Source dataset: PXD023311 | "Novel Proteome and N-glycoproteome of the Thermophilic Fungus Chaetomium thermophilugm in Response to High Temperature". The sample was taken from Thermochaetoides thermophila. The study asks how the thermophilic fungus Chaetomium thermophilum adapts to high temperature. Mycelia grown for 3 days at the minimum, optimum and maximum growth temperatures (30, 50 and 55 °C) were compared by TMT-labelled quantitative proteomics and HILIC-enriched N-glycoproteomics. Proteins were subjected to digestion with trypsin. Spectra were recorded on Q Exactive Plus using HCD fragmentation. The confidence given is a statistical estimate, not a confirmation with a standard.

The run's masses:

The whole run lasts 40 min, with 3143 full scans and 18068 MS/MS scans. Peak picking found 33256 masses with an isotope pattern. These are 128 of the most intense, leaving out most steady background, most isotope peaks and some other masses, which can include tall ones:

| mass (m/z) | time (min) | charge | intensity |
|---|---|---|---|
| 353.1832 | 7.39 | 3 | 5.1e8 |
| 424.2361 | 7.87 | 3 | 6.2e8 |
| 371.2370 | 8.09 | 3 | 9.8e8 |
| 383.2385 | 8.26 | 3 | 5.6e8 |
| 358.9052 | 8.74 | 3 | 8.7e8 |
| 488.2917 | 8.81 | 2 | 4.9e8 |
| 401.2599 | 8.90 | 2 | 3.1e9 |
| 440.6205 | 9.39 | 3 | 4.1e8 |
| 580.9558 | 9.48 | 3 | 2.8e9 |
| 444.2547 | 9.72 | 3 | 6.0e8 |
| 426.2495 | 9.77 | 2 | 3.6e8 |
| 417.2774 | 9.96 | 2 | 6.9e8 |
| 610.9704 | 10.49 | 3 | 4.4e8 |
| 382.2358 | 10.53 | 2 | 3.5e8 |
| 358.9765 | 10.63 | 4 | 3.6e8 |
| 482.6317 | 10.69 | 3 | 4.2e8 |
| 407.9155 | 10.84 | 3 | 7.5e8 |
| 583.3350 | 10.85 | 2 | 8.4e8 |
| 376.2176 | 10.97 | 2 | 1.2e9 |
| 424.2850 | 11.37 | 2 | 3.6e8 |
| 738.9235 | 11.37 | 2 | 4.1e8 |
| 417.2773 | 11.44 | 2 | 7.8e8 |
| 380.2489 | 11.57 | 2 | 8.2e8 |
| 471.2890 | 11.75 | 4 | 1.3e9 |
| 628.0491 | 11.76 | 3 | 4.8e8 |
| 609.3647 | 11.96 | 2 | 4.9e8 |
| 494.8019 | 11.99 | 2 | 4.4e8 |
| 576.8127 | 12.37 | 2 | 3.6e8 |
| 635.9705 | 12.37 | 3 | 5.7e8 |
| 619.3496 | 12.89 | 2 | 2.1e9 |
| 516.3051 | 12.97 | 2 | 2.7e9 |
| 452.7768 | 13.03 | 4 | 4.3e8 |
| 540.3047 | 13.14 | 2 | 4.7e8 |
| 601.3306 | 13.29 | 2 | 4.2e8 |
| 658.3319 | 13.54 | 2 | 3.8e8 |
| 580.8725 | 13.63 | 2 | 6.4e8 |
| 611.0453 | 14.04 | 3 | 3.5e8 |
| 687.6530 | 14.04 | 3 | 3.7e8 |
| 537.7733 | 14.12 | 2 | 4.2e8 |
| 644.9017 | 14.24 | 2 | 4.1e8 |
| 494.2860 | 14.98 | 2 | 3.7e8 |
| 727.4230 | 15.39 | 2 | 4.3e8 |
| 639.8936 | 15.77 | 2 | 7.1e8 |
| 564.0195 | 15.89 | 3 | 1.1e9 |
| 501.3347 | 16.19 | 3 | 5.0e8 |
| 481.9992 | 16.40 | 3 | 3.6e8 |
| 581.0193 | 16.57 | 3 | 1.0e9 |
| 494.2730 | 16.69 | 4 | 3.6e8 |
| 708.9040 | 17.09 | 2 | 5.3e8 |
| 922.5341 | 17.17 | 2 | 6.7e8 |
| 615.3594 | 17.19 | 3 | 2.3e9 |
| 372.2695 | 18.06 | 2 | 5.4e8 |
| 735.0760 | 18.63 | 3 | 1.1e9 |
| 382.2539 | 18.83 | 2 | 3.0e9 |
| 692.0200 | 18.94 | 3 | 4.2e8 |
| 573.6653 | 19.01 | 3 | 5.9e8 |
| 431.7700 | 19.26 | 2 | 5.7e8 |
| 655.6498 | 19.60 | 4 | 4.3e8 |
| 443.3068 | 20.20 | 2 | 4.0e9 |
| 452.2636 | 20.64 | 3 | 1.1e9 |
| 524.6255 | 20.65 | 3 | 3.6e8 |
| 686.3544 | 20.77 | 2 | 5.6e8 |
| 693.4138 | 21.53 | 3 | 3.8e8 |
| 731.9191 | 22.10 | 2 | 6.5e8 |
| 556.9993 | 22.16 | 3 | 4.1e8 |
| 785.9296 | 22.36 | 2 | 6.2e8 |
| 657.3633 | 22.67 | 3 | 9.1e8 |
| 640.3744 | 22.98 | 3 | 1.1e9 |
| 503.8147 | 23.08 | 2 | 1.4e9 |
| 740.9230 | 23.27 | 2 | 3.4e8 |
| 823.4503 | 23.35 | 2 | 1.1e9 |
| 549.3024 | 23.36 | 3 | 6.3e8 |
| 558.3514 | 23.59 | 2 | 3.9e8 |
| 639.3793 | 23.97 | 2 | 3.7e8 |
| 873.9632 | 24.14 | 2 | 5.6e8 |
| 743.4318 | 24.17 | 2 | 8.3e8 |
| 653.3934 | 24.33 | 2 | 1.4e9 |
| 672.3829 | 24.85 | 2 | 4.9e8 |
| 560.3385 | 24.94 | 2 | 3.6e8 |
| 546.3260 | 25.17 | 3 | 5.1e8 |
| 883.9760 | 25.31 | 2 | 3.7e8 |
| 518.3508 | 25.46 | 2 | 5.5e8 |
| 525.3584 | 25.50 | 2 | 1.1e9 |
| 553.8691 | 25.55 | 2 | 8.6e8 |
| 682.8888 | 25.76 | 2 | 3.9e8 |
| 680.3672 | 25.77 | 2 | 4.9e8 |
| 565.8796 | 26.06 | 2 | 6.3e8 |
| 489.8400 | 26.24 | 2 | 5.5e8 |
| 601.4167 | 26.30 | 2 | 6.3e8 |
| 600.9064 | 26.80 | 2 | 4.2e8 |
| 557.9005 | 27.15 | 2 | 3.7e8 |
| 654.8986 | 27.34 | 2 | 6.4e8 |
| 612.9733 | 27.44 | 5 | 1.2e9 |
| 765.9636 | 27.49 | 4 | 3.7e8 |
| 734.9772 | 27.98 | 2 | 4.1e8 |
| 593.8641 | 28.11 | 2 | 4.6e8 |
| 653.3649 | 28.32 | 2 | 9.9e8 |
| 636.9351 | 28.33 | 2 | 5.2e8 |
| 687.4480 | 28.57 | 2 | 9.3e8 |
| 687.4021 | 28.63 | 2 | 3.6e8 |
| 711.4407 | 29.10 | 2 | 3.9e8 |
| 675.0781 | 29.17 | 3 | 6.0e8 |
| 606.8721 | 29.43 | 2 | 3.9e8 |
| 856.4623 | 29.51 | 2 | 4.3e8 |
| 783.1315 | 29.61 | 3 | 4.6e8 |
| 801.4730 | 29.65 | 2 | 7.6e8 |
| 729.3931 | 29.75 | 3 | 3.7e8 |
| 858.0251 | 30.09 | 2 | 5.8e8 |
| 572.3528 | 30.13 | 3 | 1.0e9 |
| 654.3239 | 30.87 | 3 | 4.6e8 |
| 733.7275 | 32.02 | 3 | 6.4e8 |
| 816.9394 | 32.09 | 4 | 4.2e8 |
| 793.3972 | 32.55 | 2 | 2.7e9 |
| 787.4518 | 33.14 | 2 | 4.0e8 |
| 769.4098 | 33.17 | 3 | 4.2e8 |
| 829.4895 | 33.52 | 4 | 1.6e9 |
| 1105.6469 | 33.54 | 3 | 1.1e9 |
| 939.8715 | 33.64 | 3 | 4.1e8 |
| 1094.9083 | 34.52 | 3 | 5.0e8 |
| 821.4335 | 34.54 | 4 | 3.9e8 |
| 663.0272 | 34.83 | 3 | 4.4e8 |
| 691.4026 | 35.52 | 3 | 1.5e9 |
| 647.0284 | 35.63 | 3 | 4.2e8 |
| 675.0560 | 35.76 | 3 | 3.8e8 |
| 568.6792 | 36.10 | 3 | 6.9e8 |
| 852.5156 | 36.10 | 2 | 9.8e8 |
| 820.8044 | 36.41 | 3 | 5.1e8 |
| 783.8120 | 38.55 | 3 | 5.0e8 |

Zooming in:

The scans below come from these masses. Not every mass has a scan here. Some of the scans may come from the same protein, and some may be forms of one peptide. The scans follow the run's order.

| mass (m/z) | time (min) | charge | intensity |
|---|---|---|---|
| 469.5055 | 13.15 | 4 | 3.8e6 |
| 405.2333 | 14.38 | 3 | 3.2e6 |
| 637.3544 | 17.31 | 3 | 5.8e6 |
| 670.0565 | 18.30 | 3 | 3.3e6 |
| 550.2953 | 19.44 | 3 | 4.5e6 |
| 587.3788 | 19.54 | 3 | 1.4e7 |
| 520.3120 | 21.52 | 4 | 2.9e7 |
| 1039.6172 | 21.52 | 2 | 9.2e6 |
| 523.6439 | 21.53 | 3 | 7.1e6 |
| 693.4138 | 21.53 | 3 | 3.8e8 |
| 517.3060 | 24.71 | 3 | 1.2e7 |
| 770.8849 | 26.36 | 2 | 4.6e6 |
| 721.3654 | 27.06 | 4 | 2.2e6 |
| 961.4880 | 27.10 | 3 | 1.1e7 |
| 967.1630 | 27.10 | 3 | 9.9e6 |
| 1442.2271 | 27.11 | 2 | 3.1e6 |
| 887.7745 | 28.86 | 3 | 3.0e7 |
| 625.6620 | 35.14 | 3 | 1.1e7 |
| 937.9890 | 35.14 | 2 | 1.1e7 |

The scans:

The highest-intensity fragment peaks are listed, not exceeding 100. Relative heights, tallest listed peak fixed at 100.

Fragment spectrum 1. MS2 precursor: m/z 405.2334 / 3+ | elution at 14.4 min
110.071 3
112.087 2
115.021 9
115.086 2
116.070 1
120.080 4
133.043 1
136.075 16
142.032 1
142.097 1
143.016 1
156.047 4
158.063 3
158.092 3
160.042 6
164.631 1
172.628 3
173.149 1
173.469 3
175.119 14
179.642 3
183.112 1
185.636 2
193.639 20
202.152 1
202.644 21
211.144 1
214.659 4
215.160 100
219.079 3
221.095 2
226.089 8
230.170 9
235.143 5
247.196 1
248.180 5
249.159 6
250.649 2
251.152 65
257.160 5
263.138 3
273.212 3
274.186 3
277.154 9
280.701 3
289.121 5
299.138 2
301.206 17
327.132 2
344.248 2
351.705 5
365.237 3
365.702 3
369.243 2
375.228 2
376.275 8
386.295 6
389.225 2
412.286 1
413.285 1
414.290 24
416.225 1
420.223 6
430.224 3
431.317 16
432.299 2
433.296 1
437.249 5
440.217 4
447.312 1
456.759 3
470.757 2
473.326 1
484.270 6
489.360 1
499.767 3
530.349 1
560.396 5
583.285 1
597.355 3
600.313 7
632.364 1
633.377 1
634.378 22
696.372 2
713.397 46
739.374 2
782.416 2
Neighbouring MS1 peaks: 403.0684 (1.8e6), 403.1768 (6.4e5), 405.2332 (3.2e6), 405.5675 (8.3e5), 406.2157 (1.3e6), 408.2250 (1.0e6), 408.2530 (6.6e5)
Matches:
1) (+229.16)-RN(+0.98)LYYVR	99%
Matched peaks: 112.087 imm R-NH3, 136.075 imm Y, 158.092 y1-NH3, 175.119 y1, 193.639 b1^2, 230.170 intact tag, 251.152 b2^2, 257.160 y2-NH3, 274.186 y2, 389.225 b4^2, 420.223 y3-NH3, 437.249 y3, 440.217 LYY internal, 470.757 b5^2, 484.270 b2-NH3, 583.285 y4-NH3, 597.355 b3-NH3, 600.313 y4, 696.372 y5-NH3, 713.397 y5

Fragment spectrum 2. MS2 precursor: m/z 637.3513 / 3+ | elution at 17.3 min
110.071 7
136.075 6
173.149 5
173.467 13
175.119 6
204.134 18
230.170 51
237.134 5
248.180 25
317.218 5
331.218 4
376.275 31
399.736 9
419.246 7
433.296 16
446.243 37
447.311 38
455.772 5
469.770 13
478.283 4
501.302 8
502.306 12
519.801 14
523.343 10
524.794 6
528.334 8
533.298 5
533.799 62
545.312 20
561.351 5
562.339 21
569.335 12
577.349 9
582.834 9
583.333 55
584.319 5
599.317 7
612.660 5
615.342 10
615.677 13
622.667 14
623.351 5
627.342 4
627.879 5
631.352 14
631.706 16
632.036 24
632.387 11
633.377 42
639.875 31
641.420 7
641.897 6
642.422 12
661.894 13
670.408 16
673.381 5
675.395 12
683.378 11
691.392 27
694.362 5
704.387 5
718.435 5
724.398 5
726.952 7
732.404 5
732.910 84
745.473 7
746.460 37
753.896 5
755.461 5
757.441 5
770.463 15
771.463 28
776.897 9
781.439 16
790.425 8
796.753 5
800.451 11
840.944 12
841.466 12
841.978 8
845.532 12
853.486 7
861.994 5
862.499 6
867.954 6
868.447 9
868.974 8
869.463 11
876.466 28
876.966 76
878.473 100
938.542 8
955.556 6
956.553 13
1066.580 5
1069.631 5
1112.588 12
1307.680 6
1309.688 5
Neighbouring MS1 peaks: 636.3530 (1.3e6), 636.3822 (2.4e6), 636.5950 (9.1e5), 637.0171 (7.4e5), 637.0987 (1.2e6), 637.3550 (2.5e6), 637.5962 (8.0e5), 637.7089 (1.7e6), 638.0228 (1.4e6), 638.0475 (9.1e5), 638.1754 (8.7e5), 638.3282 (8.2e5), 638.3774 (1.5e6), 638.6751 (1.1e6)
Matches:
1) (+229.16)-TDVPRPSQYNFK(+229.16)	65%
Matched peaks: 136.075 imm Y, 230.170 intact tag, 331.218 b1, 376.275 y1, 399.736 b5^2, 446.243 b2, 523.343 y2, 545.312 b3, 631.352 precursor-H2O^3, 683.378 y9^2, 694.362 b10^2, 724.398 y10-NH3^2, 732.910 y10^2, 781.439 b5-NH3, 790.425 y11^2, 800.451 y4, 1112.588 y7

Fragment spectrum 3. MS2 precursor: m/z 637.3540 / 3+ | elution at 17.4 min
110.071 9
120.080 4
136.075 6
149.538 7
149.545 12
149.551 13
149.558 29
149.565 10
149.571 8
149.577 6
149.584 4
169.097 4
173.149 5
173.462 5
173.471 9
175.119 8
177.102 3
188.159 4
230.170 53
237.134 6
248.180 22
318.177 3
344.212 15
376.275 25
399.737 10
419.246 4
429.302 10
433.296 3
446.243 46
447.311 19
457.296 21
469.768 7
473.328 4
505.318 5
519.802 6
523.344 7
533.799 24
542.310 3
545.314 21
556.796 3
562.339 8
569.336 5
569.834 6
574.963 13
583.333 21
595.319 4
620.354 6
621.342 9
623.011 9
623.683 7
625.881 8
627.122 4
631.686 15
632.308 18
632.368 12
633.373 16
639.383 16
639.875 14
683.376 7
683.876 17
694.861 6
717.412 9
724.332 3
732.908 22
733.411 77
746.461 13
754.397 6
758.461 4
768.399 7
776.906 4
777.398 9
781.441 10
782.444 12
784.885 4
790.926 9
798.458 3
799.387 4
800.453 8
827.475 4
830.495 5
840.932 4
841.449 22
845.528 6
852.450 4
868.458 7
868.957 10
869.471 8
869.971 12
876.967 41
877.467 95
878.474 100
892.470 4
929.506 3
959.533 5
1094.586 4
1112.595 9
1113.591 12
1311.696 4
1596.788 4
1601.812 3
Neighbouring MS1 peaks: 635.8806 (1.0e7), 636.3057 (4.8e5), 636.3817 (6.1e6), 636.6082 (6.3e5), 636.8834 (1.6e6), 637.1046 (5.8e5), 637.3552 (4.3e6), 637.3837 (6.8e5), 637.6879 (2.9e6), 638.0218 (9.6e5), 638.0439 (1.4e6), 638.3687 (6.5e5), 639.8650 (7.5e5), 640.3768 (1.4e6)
Matches:
1) (+229.16)-TDVPRPSQYNFK(+229.16)	75%
Matched peaks: 120.080 imm F, 136.075 imm Y, 230.170 intact tag, 376.275 y1, 399.737 b5^2, 446.243 b2, 523.344 y2, 545.314 b3, 556.796 y7^2, 620.354 y3-NH3, 631.686 precursor-NH3^3, 683.376 y9^2, 732.908 y10^2, 781.441 b5-NH3, 798.458 b5, 800.453 y4, 1094.586 y7-H2O, 1112.595 y7, 1113.591 y7 isotope

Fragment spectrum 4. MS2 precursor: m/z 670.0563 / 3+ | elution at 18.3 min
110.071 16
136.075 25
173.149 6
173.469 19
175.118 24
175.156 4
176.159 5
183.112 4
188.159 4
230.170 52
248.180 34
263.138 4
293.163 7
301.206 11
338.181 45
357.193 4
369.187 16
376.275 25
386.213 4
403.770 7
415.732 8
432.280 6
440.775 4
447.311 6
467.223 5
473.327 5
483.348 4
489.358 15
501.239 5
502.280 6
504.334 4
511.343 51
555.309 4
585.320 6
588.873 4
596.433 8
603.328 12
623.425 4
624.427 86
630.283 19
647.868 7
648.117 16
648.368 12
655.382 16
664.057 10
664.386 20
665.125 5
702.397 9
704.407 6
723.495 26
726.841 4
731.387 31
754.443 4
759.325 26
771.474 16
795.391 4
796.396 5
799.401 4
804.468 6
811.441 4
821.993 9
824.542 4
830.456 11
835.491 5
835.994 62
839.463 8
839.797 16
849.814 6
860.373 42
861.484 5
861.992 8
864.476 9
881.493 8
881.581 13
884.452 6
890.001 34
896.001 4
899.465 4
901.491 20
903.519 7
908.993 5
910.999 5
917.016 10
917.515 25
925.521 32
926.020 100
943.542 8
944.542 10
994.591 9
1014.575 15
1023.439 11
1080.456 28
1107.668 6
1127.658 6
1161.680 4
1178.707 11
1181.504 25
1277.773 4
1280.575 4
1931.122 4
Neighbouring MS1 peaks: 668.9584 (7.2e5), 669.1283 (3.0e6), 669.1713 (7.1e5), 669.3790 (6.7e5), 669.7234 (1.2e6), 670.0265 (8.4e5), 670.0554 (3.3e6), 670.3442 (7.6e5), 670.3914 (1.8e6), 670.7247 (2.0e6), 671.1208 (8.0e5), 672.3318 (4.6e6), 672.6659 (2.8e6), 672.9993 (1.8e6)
Matches:
1) (+229.16)-GNTTQVALIK(+229.16)E(+57.02)YR	70%
Matched peaks: 136.075 imm Y, 175.118 y1, 230.170 intact tag, 338.181 y2, 502.280 b3, 585.320 b4-H2O, 603.328 b4, 664.057 precursor-H2O^3, 664.386 precursor-NH3^3, 731.387 b5, 804.468 y11^2, 830.456 b6, 835.994 b11^2, 861.484 y12^2, 861.992 y12^2 isotope, 864.476 y4-NH3, 881.493 y4, 901.491 b7, 994.591 y5, 1014.575 b8, 1107.668 y6, 1127.658 b9, 1161.680 y7-NH3, 1178.707 y7, 1277.773 y8

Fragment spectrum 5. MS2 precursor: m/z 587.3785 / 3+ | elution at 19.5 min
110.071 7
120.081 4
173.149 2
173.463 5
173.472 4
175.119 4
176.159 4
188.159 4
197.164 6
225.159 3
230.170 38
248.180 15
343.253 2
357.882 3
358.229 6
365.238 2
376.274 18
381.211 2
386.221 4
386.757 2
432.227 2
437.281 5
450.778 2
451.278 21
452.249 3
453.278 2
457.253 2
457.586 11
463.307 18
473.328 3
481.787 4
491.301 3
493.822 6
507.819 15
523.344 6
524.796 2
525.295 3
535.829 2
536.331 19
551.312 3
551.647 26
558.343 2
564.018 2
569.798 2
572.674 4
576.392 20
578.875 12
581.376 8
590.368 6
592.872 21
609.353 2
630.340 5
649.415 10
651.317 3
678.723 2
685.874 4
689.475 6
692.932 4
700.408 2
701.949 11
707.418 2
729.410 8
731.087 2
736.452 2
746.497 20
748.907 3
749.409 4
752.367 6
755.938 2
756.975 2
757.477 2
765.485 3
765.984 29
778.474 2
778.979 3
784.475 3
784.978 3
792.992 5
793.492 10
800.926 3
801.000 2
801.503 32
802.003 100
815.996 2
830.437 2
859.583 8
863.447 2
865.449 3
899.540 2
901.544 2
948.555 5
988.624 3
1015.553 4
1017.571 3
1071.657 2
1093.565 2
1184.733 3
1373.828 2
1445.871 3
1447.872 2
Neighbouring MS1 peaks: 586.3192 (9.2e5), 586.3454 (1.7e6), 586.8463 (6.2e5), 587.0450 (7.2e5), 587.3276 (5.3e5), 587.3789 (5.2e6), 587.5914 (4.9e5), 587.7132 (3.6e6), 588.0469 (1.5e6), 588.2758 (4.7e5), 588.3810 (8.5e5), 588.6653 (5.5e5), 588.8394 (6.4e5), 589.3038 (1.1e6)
Matches:
1) (+229.16)-QK(+229.16)E(+57.02)LGILSK(+229.16)	75%
Matched peaks: 230.170 intact tag, 358.229 b1, 365.238 y5-NH3^2, 376.274 y1, 451.278 b3^2, 463.307 y2, 507.819 b4^2, 536.331 b5^2, 576.392 y3, 581.376 precursor-H2O^3, 592.872 b6^2, 649.415 b7^2, 689.475 y4, 692.932 b8^2, 701.949 y8^2, 746.497 y5, 859.583 y6, 901.544 b3, 1071.657 b5, 1184.733 b6

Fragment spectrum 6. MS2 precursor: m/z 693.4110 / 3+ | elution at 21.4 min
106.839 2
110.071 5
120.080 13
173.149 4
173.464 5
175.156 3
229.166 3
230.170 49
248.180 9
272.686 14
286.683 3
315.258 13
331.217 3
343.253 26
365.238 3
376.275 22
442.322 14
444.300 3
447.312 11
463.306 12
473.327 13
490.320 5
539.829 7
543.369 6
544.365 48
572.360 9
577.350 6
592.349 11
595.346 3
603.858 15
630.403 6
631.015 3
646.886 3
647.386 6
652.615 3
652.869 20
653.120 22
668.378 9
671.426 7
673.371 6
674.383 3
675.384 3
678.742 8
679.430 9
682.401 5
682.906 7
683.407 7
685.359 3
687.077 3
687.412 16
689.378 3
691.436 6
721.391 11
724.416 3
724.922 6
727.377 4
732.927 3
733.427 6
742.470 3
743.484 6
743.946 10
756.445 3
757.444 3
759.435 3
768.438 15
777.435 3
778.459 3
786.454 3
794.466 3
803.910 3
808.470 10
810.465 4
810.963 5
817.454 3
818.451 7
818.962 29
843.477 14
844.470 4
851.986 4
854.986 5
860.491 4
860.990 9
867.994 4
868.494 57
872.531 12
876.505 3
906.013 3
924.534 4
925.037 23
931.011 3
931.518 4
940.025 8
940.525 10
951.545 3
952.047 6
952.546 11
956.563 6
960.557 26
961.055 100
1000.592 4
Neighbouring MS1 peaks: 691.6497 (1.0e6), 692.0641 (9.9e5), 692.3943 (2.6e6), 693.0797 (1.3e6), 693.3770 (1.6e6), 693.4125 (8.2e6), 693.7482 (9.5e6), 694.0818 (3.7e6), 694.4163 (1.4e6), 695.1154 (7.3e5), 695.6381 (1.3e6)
Matches:
1) (+229.16)-IVTSIEQK(+229.16)EESK(+229.16)	99%
Matched peaks: 230.170 intact tag, 315.258 a1, 343.253 b1, 376.275 y1, 442.322 b2, 463.306 y2, 539.829 y5^2, 543.369 b3, 592.349 y3, 595.346 y6-NH3^2, 603.858 y6^2, 630.403 b4, 668.378 y7^2, 679.430 b8^2, 687.412 precursor-H2O^3, 721.391 y4, 724.922 y8^2, 743.484 b5, 743.946 b9^2, 759.435 y9-H2O^2, 768.438 y9^2, 808.470 b10^2, 818.962 y10^2, 843.477 b11-NH3^2, 851.986 b11^2, 868.494 y11^2, 872.531 b6, 1000.592 b7

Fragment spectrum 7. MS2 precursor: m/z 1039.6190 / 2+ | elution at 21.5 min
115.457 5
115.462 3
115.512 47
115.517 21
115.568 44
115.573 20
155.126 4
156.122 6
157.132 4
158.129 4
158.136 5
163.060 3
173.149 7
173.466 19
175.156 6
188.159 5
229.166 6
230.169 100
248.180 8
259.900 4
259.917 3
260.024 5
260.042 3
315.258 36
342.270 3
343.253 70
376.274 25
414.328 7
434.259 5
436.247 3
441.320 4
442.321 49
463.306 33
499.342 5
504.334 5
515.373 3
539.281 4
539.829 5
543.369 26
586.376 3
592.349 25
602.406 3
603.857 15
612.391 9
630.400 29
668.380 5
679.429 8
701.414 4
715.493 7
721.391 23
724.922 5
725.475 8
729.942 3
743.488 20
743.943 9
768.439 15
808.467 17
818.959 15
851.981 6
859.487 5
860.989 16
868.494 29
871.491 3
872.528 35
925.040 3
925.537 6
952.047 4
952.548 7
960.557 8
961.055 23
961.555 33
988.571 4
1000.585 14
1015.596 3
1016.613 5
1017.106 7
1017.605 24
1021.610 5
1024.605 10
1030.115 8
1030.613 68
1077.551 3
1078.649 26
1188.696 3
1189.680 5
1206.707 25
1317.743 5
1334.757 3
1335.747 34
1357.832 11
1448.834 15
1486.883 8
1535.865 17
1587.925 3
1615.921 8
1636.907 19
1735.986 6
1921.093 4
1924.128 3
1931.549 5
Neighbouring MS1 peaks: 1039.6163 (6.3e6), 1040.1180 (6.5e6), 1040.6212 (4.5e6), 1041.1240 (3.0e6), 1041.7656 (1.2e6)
Same neutral mass as scan 6, in a different charge state and at about the same time. Shared peaks include scan 6's y3, y4, y6^2, y7^2, y8^2, y9^2, y10^2 and y11^2.
Matches:
1) (+229.16)-IVTSIEQK(+229.16)EESK(+229.16)	99%
Matched peaks: 230.169 intact tag, 315.258 a1, 343.253 b1, 376.274 y1, 414.328 a2, 442.321 b2, 463.306 y2, 515.373 a3, 543.369 b3, 592.349 y3, 602.406 a4, 603.857 y6^2, 612.391 b4-H2O, 630.400 b4, 668.380 y7^2, 679.429 b8^2, 715.493 a5, 721.391 y4, 724.922 y8^2, 725.475 b5-H2O, 743.488 b5, 743.943 b9^2, 768.439 y9^2, 808.467 b10^2, 818.959 y10^2, 851.981 b11^2, 859.487 y11-H2O^2, 868.494 y11^2, 872.528 b6, 1000.585 b7, 1030.613 precursor-H2O^2, 1078.649 y5, 1188.696 y6-H2O, 1189.680 y6-NH3, 1206.707 y6, 1317.743 y7-H2O, 1335.747 y7, 1357.832 b8, 1448.834 y8, 1486.883 b9, 1535.865 y9, 1587.925 a10, 1615.921 b10, 1636.907 y10, 1735.986 y11

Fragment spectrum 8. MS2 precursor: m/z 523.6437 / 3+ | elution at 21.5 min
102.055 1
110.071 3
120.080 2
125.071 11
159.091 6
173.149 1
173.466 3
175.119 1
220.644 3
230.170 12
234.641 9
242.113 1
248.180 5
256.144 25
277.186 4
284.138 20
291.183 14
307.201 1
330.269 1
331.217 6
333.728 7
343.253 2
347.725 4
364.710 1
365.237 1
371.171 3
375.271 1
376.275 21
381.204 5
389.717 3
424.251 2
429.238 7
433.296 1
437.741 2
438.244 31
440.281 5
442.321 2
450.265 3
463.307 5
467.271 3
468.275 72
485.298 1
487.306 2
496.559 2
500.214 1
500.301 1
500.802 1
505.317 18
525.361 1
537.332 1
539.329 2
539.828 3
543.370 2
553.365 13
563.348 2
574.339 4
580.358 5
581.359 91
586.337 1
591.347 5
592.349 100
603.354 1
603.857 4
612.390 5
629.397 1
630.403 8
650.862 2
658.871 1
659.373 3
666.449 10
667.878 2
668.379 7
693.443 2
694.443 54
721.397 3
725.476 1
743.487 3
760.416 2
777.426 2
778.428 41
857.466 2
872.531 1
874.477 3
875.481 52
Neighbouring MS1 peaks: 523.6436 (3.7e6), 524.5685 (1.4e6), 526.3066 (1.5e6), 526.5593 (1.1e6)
Matches:
1) (+229.16)-THLIPWSEK(+229.16)	99%
Matched peaks: 102.055 imm E, 110.071 imm H, 159.091 imm W, 230.170 intact tag, 234.641 b2^2, 256.144 PW-CO internal, 284.138 PW internal, 291.183 b3^2, 331.217 b1, 347.725 b4^2, 371.171 PWS internal, 376.275 y1, 381.204 y4-NH3^2, 389.717 y4^2, 429.238 y5-H2O^2, 438.244 y5^2, 440.281 a2, 450.265 b2-H2O, 468.275 b2, 487.306 y2-H2O, 500.214 PWSE internal, 505.317 y2, 553.365 a3, 563.348 b3-H2O, 574.339 y3-H2O, 581.359 b3, 592.349 y3, 666.449 a4, 694.443 b4, 760.416 y4-H2O, 778.428 y4, 857.466 y5-H2O, 875.481 y5

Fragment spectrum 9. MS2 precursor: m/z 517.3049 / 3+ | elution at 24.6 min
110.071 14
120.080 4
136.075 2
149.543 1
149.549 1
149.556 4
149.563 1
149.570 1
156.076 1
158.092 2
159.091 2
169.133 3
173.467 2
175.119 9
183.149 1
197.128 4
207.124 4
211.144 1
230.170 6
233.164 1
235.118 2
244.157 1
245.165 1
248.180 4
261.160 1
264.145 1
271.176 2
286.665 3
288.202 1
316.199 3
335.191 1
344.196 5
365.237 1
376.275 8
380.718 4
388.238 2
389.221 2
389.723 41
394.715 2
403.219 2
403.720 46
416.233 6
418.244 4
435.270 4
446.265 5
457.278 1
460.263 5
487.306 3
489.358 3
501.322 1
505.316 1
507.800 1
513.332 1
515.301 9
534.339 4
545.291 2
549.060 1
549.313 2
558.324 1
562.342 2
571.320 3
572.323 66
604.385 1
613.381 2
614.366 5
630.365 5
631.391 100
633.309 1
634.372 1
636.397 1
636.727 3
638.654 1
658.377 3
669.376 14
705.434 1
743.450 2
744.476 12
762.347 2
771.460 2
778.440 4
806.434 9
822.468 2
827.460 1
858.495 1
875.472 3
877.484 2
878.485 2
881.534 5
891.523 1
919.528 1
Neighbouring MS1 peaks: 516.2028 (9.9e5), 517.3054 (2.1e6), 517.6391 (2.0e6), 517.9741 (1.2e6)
Matches:
1) (+229.16)-DAVGPHIPVFLR	99%
Matched peaks: 110.071 imm H, 120.080 imm F, 158.092 y1-NH3, 169.133 PV-CO internal, 175.119 y1, 183.149 IP-CO internal, 197.128 PV internal, 207.124 PH-CO internal, 211.144 IP internal, 230.170 intact tag, 233.164 FL-CO internal, 235.118 PH internal, 261.160 FL internal, 271.176 y2-NH3, 288.202 y2, 316.199 y5^2, 344.196 PVF internal, 388.238 a2, 394.715 b6-H2O^2, 403.720 b6^2, 416.233 b2, 418.244 y3-NH3, 435.270 y3, 457.278 IPVF internal, 460.263 b7^2, 487.306 a3, 515.301 b3, 534.339 y4, 549.313 b9-H2O^2, 558.324 b9^2, 572.323 b4, 614.366 y5-NH3, 631.391 y5, 669.376 b5, 744.476 y6, 778.440 a6, 806.434 b6, 881.534 y7

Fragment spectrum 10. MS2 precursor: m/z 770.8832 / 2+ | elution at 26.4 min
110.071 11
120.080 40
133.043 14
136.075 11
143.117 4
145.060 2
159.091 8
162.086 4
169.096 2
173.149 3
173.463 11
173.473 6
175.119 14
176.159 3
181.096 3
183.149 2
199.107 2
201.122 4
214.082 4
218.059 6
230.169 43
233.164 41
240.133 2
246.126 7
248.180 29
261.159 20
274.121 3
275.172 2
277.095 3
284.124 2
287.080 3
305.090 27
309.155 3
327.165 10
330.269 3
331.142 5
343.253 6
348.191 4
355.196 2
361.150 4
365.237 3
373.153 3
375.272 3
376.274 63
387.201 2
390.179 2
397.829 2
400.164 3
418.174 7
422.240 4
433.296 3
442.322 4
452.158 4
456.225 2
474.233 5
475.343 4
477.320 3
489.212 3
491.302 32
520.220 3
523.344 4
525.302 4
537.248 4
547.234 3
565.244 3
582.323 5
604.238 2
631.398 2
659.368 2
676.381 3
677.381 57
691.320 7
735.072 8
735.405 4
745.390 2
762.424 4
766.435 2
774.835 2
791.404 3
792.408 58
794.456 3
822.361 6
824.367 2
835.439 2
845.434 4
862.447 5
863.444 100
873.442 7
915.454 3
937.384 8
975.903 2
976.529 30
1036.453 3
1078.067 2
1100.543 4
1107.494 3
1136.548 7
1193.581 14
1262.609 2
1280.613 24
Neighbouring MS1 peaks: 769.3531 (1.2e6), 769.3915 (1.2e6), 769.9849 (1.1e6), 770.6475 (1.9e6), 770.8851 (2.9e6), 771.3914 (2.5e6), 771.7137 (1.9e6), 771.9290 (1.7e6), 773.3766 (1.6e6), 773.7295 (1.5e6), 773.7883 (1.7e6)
Matches:
1) FLSGC(+57.02)IADWDK(+229.16)	99%
Matched peaks: 120.080 imm F, 133.043 imm C(cam), 145.060 SG internal, 159.091 imm W, 201.122 LS internal, 218.059 GC(+57.02) internal, 230.169 intact tag, 233.164 a2, 246.126 C(+57.02)I-CO internal, 261.159 b2, 274.121 C(+57.02)I internal, 287.080 SGC(+57.02)-H2O internal, 305.090 SGC(+57.02) internal, 331.142 GC(+57.02)I internal, 348.191 b3, 373.153 ADW internal, 376.274 y1, 387.201 b4-H2O, 418.174 LSGC(+57.02) internal, 491.302 y2, 537.248 a5, 547.234 b5-H2O, 565.244 b5, 659.368 y3-H2O, 677.381 y3, 792.408 y4, 845.434 y5-H2O, 863.444 y5, 976.529 y6, 1136.548 y7, 1193.581 y8, 1262.609 y9-H2O, 1280.613 y9

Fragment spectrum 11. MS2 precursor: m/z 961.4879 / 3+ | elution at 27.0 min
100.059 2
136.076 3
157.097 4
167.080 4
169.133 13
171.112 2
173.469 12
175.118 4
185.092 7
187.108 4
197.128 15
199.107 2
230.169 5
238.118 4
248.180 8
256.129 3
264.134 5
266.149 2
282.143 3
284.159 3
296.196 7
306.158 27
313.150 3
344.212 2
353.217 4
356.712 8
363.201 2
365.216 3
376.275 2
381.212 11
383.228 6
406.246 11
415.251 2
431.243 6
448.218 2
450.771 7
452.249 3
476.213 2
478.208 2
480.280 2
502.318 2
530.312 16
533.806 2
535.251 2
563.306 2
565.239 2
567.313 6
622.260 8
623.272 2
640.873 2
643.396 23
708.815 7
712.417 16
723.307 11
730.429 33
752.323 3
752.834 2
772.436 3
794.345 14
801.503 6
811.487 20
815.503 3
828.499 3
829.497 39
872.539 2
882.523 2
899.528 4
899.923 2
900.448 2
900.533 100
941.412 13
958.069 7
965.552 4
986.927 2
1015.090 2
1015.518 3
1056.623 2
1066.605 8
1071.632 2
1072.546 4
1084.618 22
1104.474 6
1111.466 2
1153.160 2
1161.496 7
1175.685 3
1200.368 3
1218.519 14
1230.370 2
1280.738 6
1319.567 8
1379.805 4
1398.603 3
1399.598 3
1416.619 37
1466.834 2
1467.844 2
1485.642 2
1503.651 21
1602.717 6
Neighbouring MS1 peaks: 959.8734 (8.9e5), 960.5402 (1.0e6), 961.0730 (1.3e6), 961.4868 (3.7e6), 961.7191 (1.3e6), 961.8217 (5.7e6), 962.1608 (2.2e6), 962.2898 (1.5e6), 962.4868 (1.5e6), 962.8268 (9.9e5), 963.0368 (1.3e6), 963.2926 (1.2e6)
Matches:
1) (+229.16)-NSVISVAPSPVVSPTGGYFATGSGDMR	99%
Matched peaks: 136.076 imm Y, 157.097 PS-CO internal, 167.080 PS-H2O internal, 169.133 PV-CO internal, 171.112 VA internal, 175.118 y1, 185.092 PS internal, 187.108 SV internal, 197.128 PV internal, 199.107 PT internal, 230.169 intact tag, 238.118 APS-H2O internal, 256.129 APS internal, 264.134 PSP-H2O internal, 266.149 SPV-H2O internal, 282.143 PSP internal, 284.159 SPV internal, 296.196 PVV internal, 306.158 y2, 313.150 PTGG internal, 344.212 b1, 381.212 PSPV internal, 383.228 SPVV internal, 431.243 b2, 476.213 PTGGY internal, 478.208 y4, 480.280 PSPVV internal, 502.318 a3, 530.312 b3, 565.239 y5, 567.313 PSPVVS internal, 622.260 y6, 643.396 b4, 708.815 y14^2, 712.417 b5-H2O, 723.307 y7, 730.429 b5, 752.323 y15^2, 794.345 y8, 801.503 a6, 811.487 b6-H2O, 829.497 b6, 872.539 a7, 882.523 b7-H2O, 899.923 y18^2, 900.533 b7, 941.412 y9, 1056.623 a9, 1066.605 b9-H2O, 1084.618 b9, 1104.474 y10, 1161.496 y11, 1218.519 y12, 1280.738 b11, 1319.567 y13, 1379.805 b12, 1398.603 y14-H2O, 1399.598 y14-NH3, 1416.619 y14, 1466.834 b13, 1467.844 b13 isotope, 1485.642 y15-H2O, 1503.651 y15, 1602.717 y16

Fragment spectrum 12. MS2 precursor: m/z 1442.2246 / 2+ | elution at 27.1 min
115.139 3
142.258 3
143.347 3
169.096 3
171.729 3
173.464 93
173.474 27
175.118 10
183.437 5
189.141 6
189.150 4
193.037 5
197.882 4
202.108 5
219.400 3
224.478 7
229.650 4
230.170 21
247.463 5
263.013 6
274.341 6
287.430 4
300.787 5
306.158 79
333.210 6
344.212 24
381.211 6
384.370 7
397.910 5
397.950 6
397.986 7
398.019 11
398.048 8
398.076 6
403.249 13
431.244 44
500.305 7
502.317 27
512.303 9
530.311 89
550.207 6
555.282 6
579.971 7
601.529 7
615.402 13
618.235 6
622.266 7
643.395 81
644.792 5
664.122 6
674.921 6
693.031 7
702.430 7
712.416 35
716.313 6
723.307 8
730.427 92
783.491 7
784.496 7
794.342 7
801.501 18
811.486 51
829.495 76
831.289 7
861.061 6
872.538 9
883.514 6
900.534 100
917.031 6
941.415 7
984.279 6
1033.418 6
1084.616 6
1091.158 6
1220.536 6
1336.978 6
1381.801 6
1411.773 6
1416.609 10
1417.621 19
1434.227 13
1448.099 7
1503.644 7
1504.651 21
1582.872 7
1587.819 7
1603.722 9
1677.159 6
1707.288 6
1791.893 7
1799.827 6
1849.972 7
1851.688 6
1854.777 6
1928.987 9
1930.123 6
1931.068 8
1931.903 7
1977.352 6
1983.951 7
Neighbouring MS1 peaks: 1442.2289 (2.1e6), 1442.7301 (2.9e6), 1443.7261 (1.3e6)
Matches:
1) (+229.16)-NSVISVAPSPVVSPTGGYFATGSGDMR at M+1	99%
Matched peaks: 169.096 AP internal, 175.118 y1, 230.170 intact tag, 306.158 y2, 344.212 b1, 381.211 PSPV internal, 403.249 a2, 431.244 b2, 502.317 a3, 512.303 b3-H2O, 530.311 b3, 615.402 a4, 622.266 y6, 643.395 b4, 702.430 a5, 712.416 b5-H2O, 723.307 y7, 730.427 b5, 794.342 y8, 801.501 a6, 811.486 b6-H2O, 829.495 b6, 872.538 a7, 883.514 b7-NH3, 900.534 b7, 941.415 y9, 1084.616 b9, 1416.609 y14, 1417.621 y14 isotope, 1503.644 y15, 1504.651 y15 isotope

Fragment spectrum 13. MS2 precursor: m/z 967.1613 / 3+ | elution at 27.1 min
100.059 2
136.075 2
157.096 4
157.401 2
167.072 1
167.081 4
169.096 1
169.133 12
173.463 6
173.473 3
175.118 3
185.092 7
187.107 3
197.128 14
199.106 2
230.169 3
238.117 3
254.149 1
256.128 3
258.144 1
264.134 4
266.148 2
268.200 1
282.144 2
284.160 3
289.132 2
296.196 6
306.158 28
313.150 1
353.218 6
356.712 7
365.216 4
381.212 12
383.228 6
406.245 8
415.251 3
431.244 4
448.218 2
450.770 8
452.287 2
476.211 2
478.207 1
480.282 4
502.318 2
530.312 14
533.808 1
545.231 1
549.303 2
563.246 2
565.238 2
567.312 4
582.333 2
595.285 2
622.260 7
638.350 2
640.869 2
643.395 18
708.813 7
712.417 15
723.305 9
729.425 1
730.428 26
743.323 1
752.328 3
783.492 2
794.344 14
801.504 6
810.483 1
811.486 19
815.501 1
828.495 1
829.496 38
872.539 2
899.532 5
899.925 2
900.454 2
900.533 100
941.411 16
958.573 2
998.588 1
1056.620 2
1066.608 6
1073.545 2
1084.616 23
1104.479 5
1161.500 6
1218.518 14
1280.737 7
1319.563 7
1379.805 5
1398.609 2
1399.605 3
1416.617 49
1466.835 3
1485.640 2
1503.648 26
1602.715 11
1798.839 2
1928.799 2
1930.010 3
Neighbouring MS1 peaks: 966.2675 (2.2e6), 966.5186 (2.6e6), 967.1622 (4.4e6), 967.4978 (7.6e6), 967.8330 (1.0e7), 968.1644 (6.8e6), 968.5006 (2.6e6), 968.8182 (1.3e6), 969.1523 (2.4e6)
Matches:
1) (+229.16)-NSVISVAPSP(+15.99)VVSPTGGYFATGSGDMR at M+1	85%
Matched peaks: 136.075 imm Y, 157.096 PS-CO internal, 167.081 PS-H2O internal, 169.096 AP internal, 175.118 y1, 185.092 PS internal, 187.107 SV internal, 199.106 PT internal, 230.169 intact tag, 238.117 APS-H2O internal, 256.128 APS internal, 258.144 SVA internal, 266.148 VSP-H2O internal, 284.160 VSP internal, 289.132 y2-NH3, 306.158 y2, 313.150 PTGG internal, 383.228 VVSP internal, 431.244 b2, 476.211 PTGGY internal, 478.207 y4, 502.318 a3, 530.312 b3, 565.238 y5, 622.260 y6, 643.395 b4, 708.813 y14^2, 712.417 b5-H2O, 723.305 y7, 730.428 b5, 743.323 y15-H2O^2, 752.328 y15^2, 794.344 y8, 801.504 a6, 811.486 b6-H2O, 829.496 b6, 872.539 a7, 900.533 b7, 941.411 y9, 1056.620 a9, 1066.608 b9-H2O, 1084.616 b9, 1104.479 y10, 1161.500 y11, 1218.518 y12, 1319.563 y13, 1398.609 y14-H2O, 1399.605 y14-H2O isotope, 1416.617 y14, 1485.640 y15-H2O, 1503.648 y15, 1602.715 y16

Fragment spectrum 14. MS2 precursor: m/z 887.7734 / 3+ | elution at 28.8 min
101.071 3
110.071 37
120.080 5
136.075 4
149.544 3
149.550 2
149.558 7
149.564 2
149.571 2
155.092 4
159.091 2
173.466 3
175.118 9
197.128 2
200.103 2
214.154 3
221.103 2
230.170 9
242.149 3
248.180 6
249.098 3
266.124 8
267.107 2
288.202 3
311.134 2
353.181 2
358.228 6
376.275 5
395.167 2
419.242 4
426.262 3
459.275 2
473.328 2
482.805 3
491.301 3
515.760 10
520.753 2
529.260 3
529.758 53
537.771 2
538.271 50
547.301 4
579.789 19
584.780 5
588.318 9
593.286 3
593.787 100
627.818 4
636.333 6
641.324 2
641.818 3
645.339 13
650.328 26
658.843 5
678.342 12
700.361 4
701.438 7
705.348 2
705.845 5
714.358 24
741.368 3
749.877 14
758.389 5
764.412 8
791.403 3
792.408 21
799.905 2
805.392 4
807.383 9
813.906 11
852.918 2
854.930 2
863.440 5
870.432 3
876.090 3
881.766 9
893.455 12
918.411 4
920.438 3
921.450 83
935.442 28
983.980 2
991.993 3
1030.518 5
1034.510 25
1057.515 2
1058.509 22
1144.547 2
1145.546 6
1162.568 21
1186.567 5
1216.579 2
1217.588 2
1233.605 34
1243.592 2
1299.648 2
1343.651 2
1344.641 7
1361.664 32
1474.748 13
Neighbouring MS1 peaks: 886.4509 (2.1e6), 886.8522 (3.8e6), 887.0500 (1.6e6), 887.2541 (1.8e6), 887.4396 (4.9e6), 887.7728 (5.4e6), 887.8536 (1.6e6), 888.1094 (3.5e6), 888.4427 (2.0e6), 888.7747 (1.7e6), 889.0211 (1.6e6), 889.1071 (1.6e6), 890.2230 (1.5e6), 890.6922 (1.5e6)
Matches:
1) (+229.16)-QTEGFEHQIQAQVQEMQMIR at M+1	99%
Matched peaks: 101.071 imm Q, 110.071 imm H, 120.080 imm F, 175.118 y1, 200.103 QA internal, 214.154 QI-CO internal, 230.170 intact tag, 242.149 QI internal, 249.098 EH-H2O internal, 266.124 HQ internal, 267.107 EH internal, 288.202 y2, 358.228 b1, 395.167 EHQ internal, 419.242 y3, 459.275 b2, 520.753 b7-H2O^2, 529.758 b7^2, 547.301 y4, 584.780 b8-H2O^2, 588.318 b3, 593.787 b8^2, 641.324 b9-H2O^2, 641.818 b9-NH3^2, 645.339 b4, 650.328 b9^2, 678.342 y5, 705.348 b10-H2O^2, 705.845 b10-NH3^2, 714.358 b10^2, 741.368 b11-NH3^2, 749.877 b11^2, 764.412 a5, 792.408 b5, 805.392 b12-NH3^2, 807.383 y6, 813.906 b12^2, 854.930 b13-NH3^2, 863.440 b13^2, 870.432 y14^2, 881.766 precursor-NH3^3, 893.455 a6, 918.411 y7-NH3, 921.450 b6, 935.442 y7, 991.993 b15^2, 1030.518 a7, 1034.510 y8, 1057.515 b16^2, 1058.509 b7, 1145.546 y9-NH3, 1162.568 y9, 1186.567 b8, 1216.579 y10-NH3, 1217.588 y10-NH3 isotope, 1233.605 y10, 1243.592 b19^2, 1299.648 b9, 1343.651 y11-H2O, 1344.641 y11-NH3, 1361.664 y11, 1474.748 y12

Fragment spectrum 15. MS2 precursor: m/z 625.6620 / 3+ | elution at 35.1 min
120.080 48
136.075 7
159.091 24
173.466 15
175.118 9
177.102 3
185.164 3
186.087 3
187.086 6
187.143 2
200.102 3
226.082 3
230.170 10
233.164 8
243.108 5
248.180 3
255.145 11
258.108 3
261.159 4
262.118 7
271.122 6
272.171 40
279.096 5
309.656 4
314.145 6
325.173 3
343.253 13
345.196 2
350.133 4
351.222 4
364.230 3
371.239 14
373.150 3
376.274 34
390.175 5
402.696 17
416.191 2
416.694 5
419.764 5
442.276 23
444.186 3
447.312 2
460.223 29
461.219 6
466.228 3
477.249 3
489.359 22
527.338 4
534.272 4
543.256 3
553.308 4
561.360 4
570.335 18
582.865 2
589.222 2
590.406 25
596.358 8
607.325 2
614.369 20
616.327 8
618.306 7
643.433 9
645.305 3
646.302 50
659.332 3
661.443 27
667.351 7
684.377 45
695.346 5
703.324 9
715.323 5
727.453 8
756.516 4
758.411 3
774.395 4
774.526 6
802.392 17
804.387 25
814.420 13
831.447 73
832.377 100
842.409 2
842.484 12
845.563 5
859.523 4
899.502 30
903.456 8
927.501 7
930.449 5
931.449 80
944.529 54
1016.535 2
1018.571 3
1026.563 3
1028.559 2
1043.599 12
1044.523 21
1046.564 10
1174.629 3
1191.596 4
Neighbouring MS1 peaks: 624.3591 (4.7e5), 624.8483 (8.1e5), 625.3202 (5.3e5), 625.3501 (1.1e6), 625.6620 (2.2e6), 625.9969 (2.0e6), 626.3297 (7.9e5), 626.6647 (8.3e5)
Matches:
1) (+229.16)-DDWWVIFNQAVPR	99%
Matched peaks: 120.080 imm F, 159.091 imm W, 175.118 y1, 200.102 QA internal, 230.170 intact tag, 233.164 IF-CO internal, 243.108 NQ internal, 255.145 y2-NH3, 261.159 IF internal, 262.118 FN internal, 272.171 y2, 314.145 NQA internal, 345.196 b1, 371.239 y3, 390.175 FNQ internal, 442.276 y4, 460.223 b2, 553.308 y5-NH3, 570.335 y5, 618.306 a3, 646.302 b3, 667.351 y6-NH3, 684.377 y6, 804.387 a4, 814.420 y7-NH3, 831.447 y7, 832.377 b4, 903.456 a5, 927.501 y8-NH3, 931.449 b5, 944.529 y8, 1016.535 a6, 1026.563 y9-NH3, 1043.599 y9, 1044.523 b6, 1191.596 b7

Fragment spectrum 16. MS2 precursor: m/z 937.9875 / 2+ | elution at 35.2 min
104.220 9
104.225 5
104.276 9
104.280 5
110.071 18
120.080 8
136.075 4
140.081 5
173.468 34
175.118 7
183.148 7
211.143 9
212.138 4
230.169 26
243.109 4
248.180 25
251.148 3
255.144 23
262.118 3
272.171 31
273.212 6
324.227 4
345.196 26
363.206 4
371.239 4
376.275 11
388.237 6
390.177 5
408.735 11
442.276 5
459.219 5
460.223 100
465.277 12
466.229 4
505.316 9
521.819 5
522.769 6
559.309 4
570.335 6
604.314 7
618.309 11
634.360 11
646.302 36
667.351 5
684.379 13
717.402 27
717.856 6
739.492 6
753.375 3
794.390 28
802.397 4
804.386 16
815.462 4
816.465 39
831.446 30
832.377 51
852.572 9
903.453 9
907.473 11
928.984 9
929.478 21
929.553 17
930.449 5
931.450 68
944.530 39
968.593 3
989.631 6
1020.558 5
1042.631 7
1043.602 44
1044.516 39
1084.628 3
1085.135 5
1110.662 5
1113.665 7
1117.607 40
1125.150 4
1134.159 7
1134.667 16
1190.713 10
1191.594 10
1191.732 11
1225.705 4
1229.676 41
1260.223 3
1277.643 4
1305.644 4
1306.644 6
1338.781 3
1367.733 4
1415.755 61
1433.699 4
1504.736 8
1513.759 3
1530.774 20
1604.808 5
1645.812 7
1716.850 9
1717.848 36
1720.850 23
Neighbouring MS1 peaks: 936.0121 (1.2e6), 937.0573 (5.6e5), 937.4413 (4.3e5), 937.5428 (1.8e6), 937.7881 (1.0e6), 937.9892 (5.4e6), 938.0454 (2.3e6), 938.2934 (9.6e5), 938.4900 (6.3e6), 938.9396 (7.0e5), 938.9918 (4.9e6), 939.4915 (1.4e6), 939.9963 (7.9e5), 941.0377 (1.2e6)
The same neutral mass as scan 15, in a different charge state and at about the same time. Shared peaks include scan 15's y2, y3, y4, y5, y6, y7, y8 and y9.
Matches:
1) (+229.16)-DDWWVIFNQAVPR	99%
Matched peaks: 120.080 imm F, 175.118 y1, 230.169 intact tag, 243.109 NQ internal, 255.144 y2-NH3, 262.118 FN internal, 272.171 y2, 345.196 b1, 371.239 y3, 390.177 FNQ internal, 442.276 y4, 460.223 b2, 570.335 y5, 618.309 a3, 646.302 b3, 667.351 y6-NH3, 684.379 y6, 804.386 a4, 831.446 y7, 832.377 b4, 903.453 a5, 928.984 precursor-H2O^2, 929.478 precursor-NH3^2, 931.450 b5, 944.530 y8, 1043.602 y9, 1191.594 b7, 1229.676 y10, 1277.643 a8, 1305.644 b8, 1306.644 b8 isotope, 1415.755 y11, 1433.699 b9, 1504.736 b10, 1513.759 y12-NH3, 1530.774 y12

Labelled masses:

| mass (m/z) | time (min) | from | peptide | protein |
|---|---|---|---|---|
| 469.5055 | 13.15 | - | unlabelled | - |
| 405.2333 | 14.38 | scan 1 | (+229.16)-RN(+0.98)LYYVR | Methyltransferase-like protein (G0S816) |
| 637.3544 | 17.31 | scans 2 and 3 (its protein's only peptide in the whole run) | (+229.16)-TDVPRPSQYNFK(+229.16) (uncertain) | Serine aminopeptidase S33 domain-containing protein (G0SCC7), if the peptide is right (rests on one peptide) |
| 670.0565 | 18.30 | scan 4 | (+229.16)-GNTTQVALIK(+229.16)E(+57.02)YR (uncertain) | Putative 14-3-3 protein (G0SBQ5), if the peptide is right |
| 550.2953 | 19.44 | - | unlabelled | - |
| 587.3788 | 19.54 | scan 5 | (+229.16)-QK(+229.16)E(+57.02)LGILSK(+229.16) (uncertain) | Methyltransferase-like protein (G0S816), if the peptide is right |
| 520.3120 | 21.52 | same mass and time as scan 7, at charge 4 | (+229.16)-IVTSIEQK(+229.16)EESK(+229.16) | Putative 14-3-3 protein (G0SBQ5) |
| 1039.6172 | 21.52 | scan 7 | (+229.16)-IVTSIEQK(+229.16)EESK(+229.16) | Putative 14-3-3 protein (G0SBQ5) |
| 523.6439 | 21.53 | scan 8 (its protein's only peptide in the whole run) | (+229.16)-THLIPWSEK(+229.16) | Nudix hydrolase domain-containing protein (G0SI19) (rests on one peptide) |
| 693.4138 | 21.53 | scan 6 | (+229.16)-IVTSIEQK(+229.16)EESK(+229.16) | Putative 14-3-3 protein (G0SBQ5) |
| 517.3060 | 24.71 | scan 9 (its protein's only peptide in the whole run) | (+229.16)-DAVGPHIPVFLR | NADH:flavin oxidoreductase/NADH oxidase N-terminal domain-containing protein (G0S9V6) (rests on one peptide) |
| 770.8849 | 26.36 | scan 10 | FLSGC(+57.02)IADWDK(+229.16) | Methyltransferase-like protein (G0S816) |
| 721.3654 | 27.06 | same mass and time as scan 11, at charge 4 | (+229.16)-NSVISVAPSPVVSPTGGYFATGSGDMR | Putative transcriptional repressor protein (G0SHJ3) |
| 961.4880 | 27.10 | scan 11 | (+229.16)-NSVISVAPSPVVSPTGGYFATGSGDMR | Putative transcriptional repressor protein (G0SHJ3) |
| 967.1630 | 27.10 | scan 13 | (+229.16)-NSVISVAPSP(+15.99)VVSPTGGYFATGSGDMR at M+1 | Putative transcriptional repressor protein (G0SHJ3) |
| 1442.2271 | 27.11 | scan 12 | (+229.16)-NSVISVAPSPVVSPTGGYFATGSGDMR at M+1 | Putative transcriptional repressor protein (G0SHJ3) |
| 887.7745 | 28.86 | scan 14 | (+229.16)-QTEGFEHQIQAQVQEMQMIR at M+1 | Putative transcriptional repressor protein (G0SHJ3) |
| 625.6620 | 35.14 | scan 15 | (+229.16)-DDWWVIFNQAVPR | Putative transcriptional repressor protein (G0SHJ3) |
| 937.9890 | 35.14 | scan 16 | (+229.16)-DDWWVIFNQAVPR | Putative transcriptional repressor protein (G0SHJ3) |

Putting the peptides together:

- Scans 1 and 10: 2 peptides of Methyltransferase-like protein (CTHT_0029030, G0S816, Chaetomium thermophilum). These scans cover residues 185-195 and 338-344 of its 355 residues. Scan 5 may belong here too.
- Scans 11, 12, 13, 14, 15 and 16: 3 peptides of Putative transcriptional repressor protein (CTHT_0070220, G0SHJ3, Chaetomium thermophilum). These scans cover residues 41-60, 288-300 and 585-611 of its 624 residues.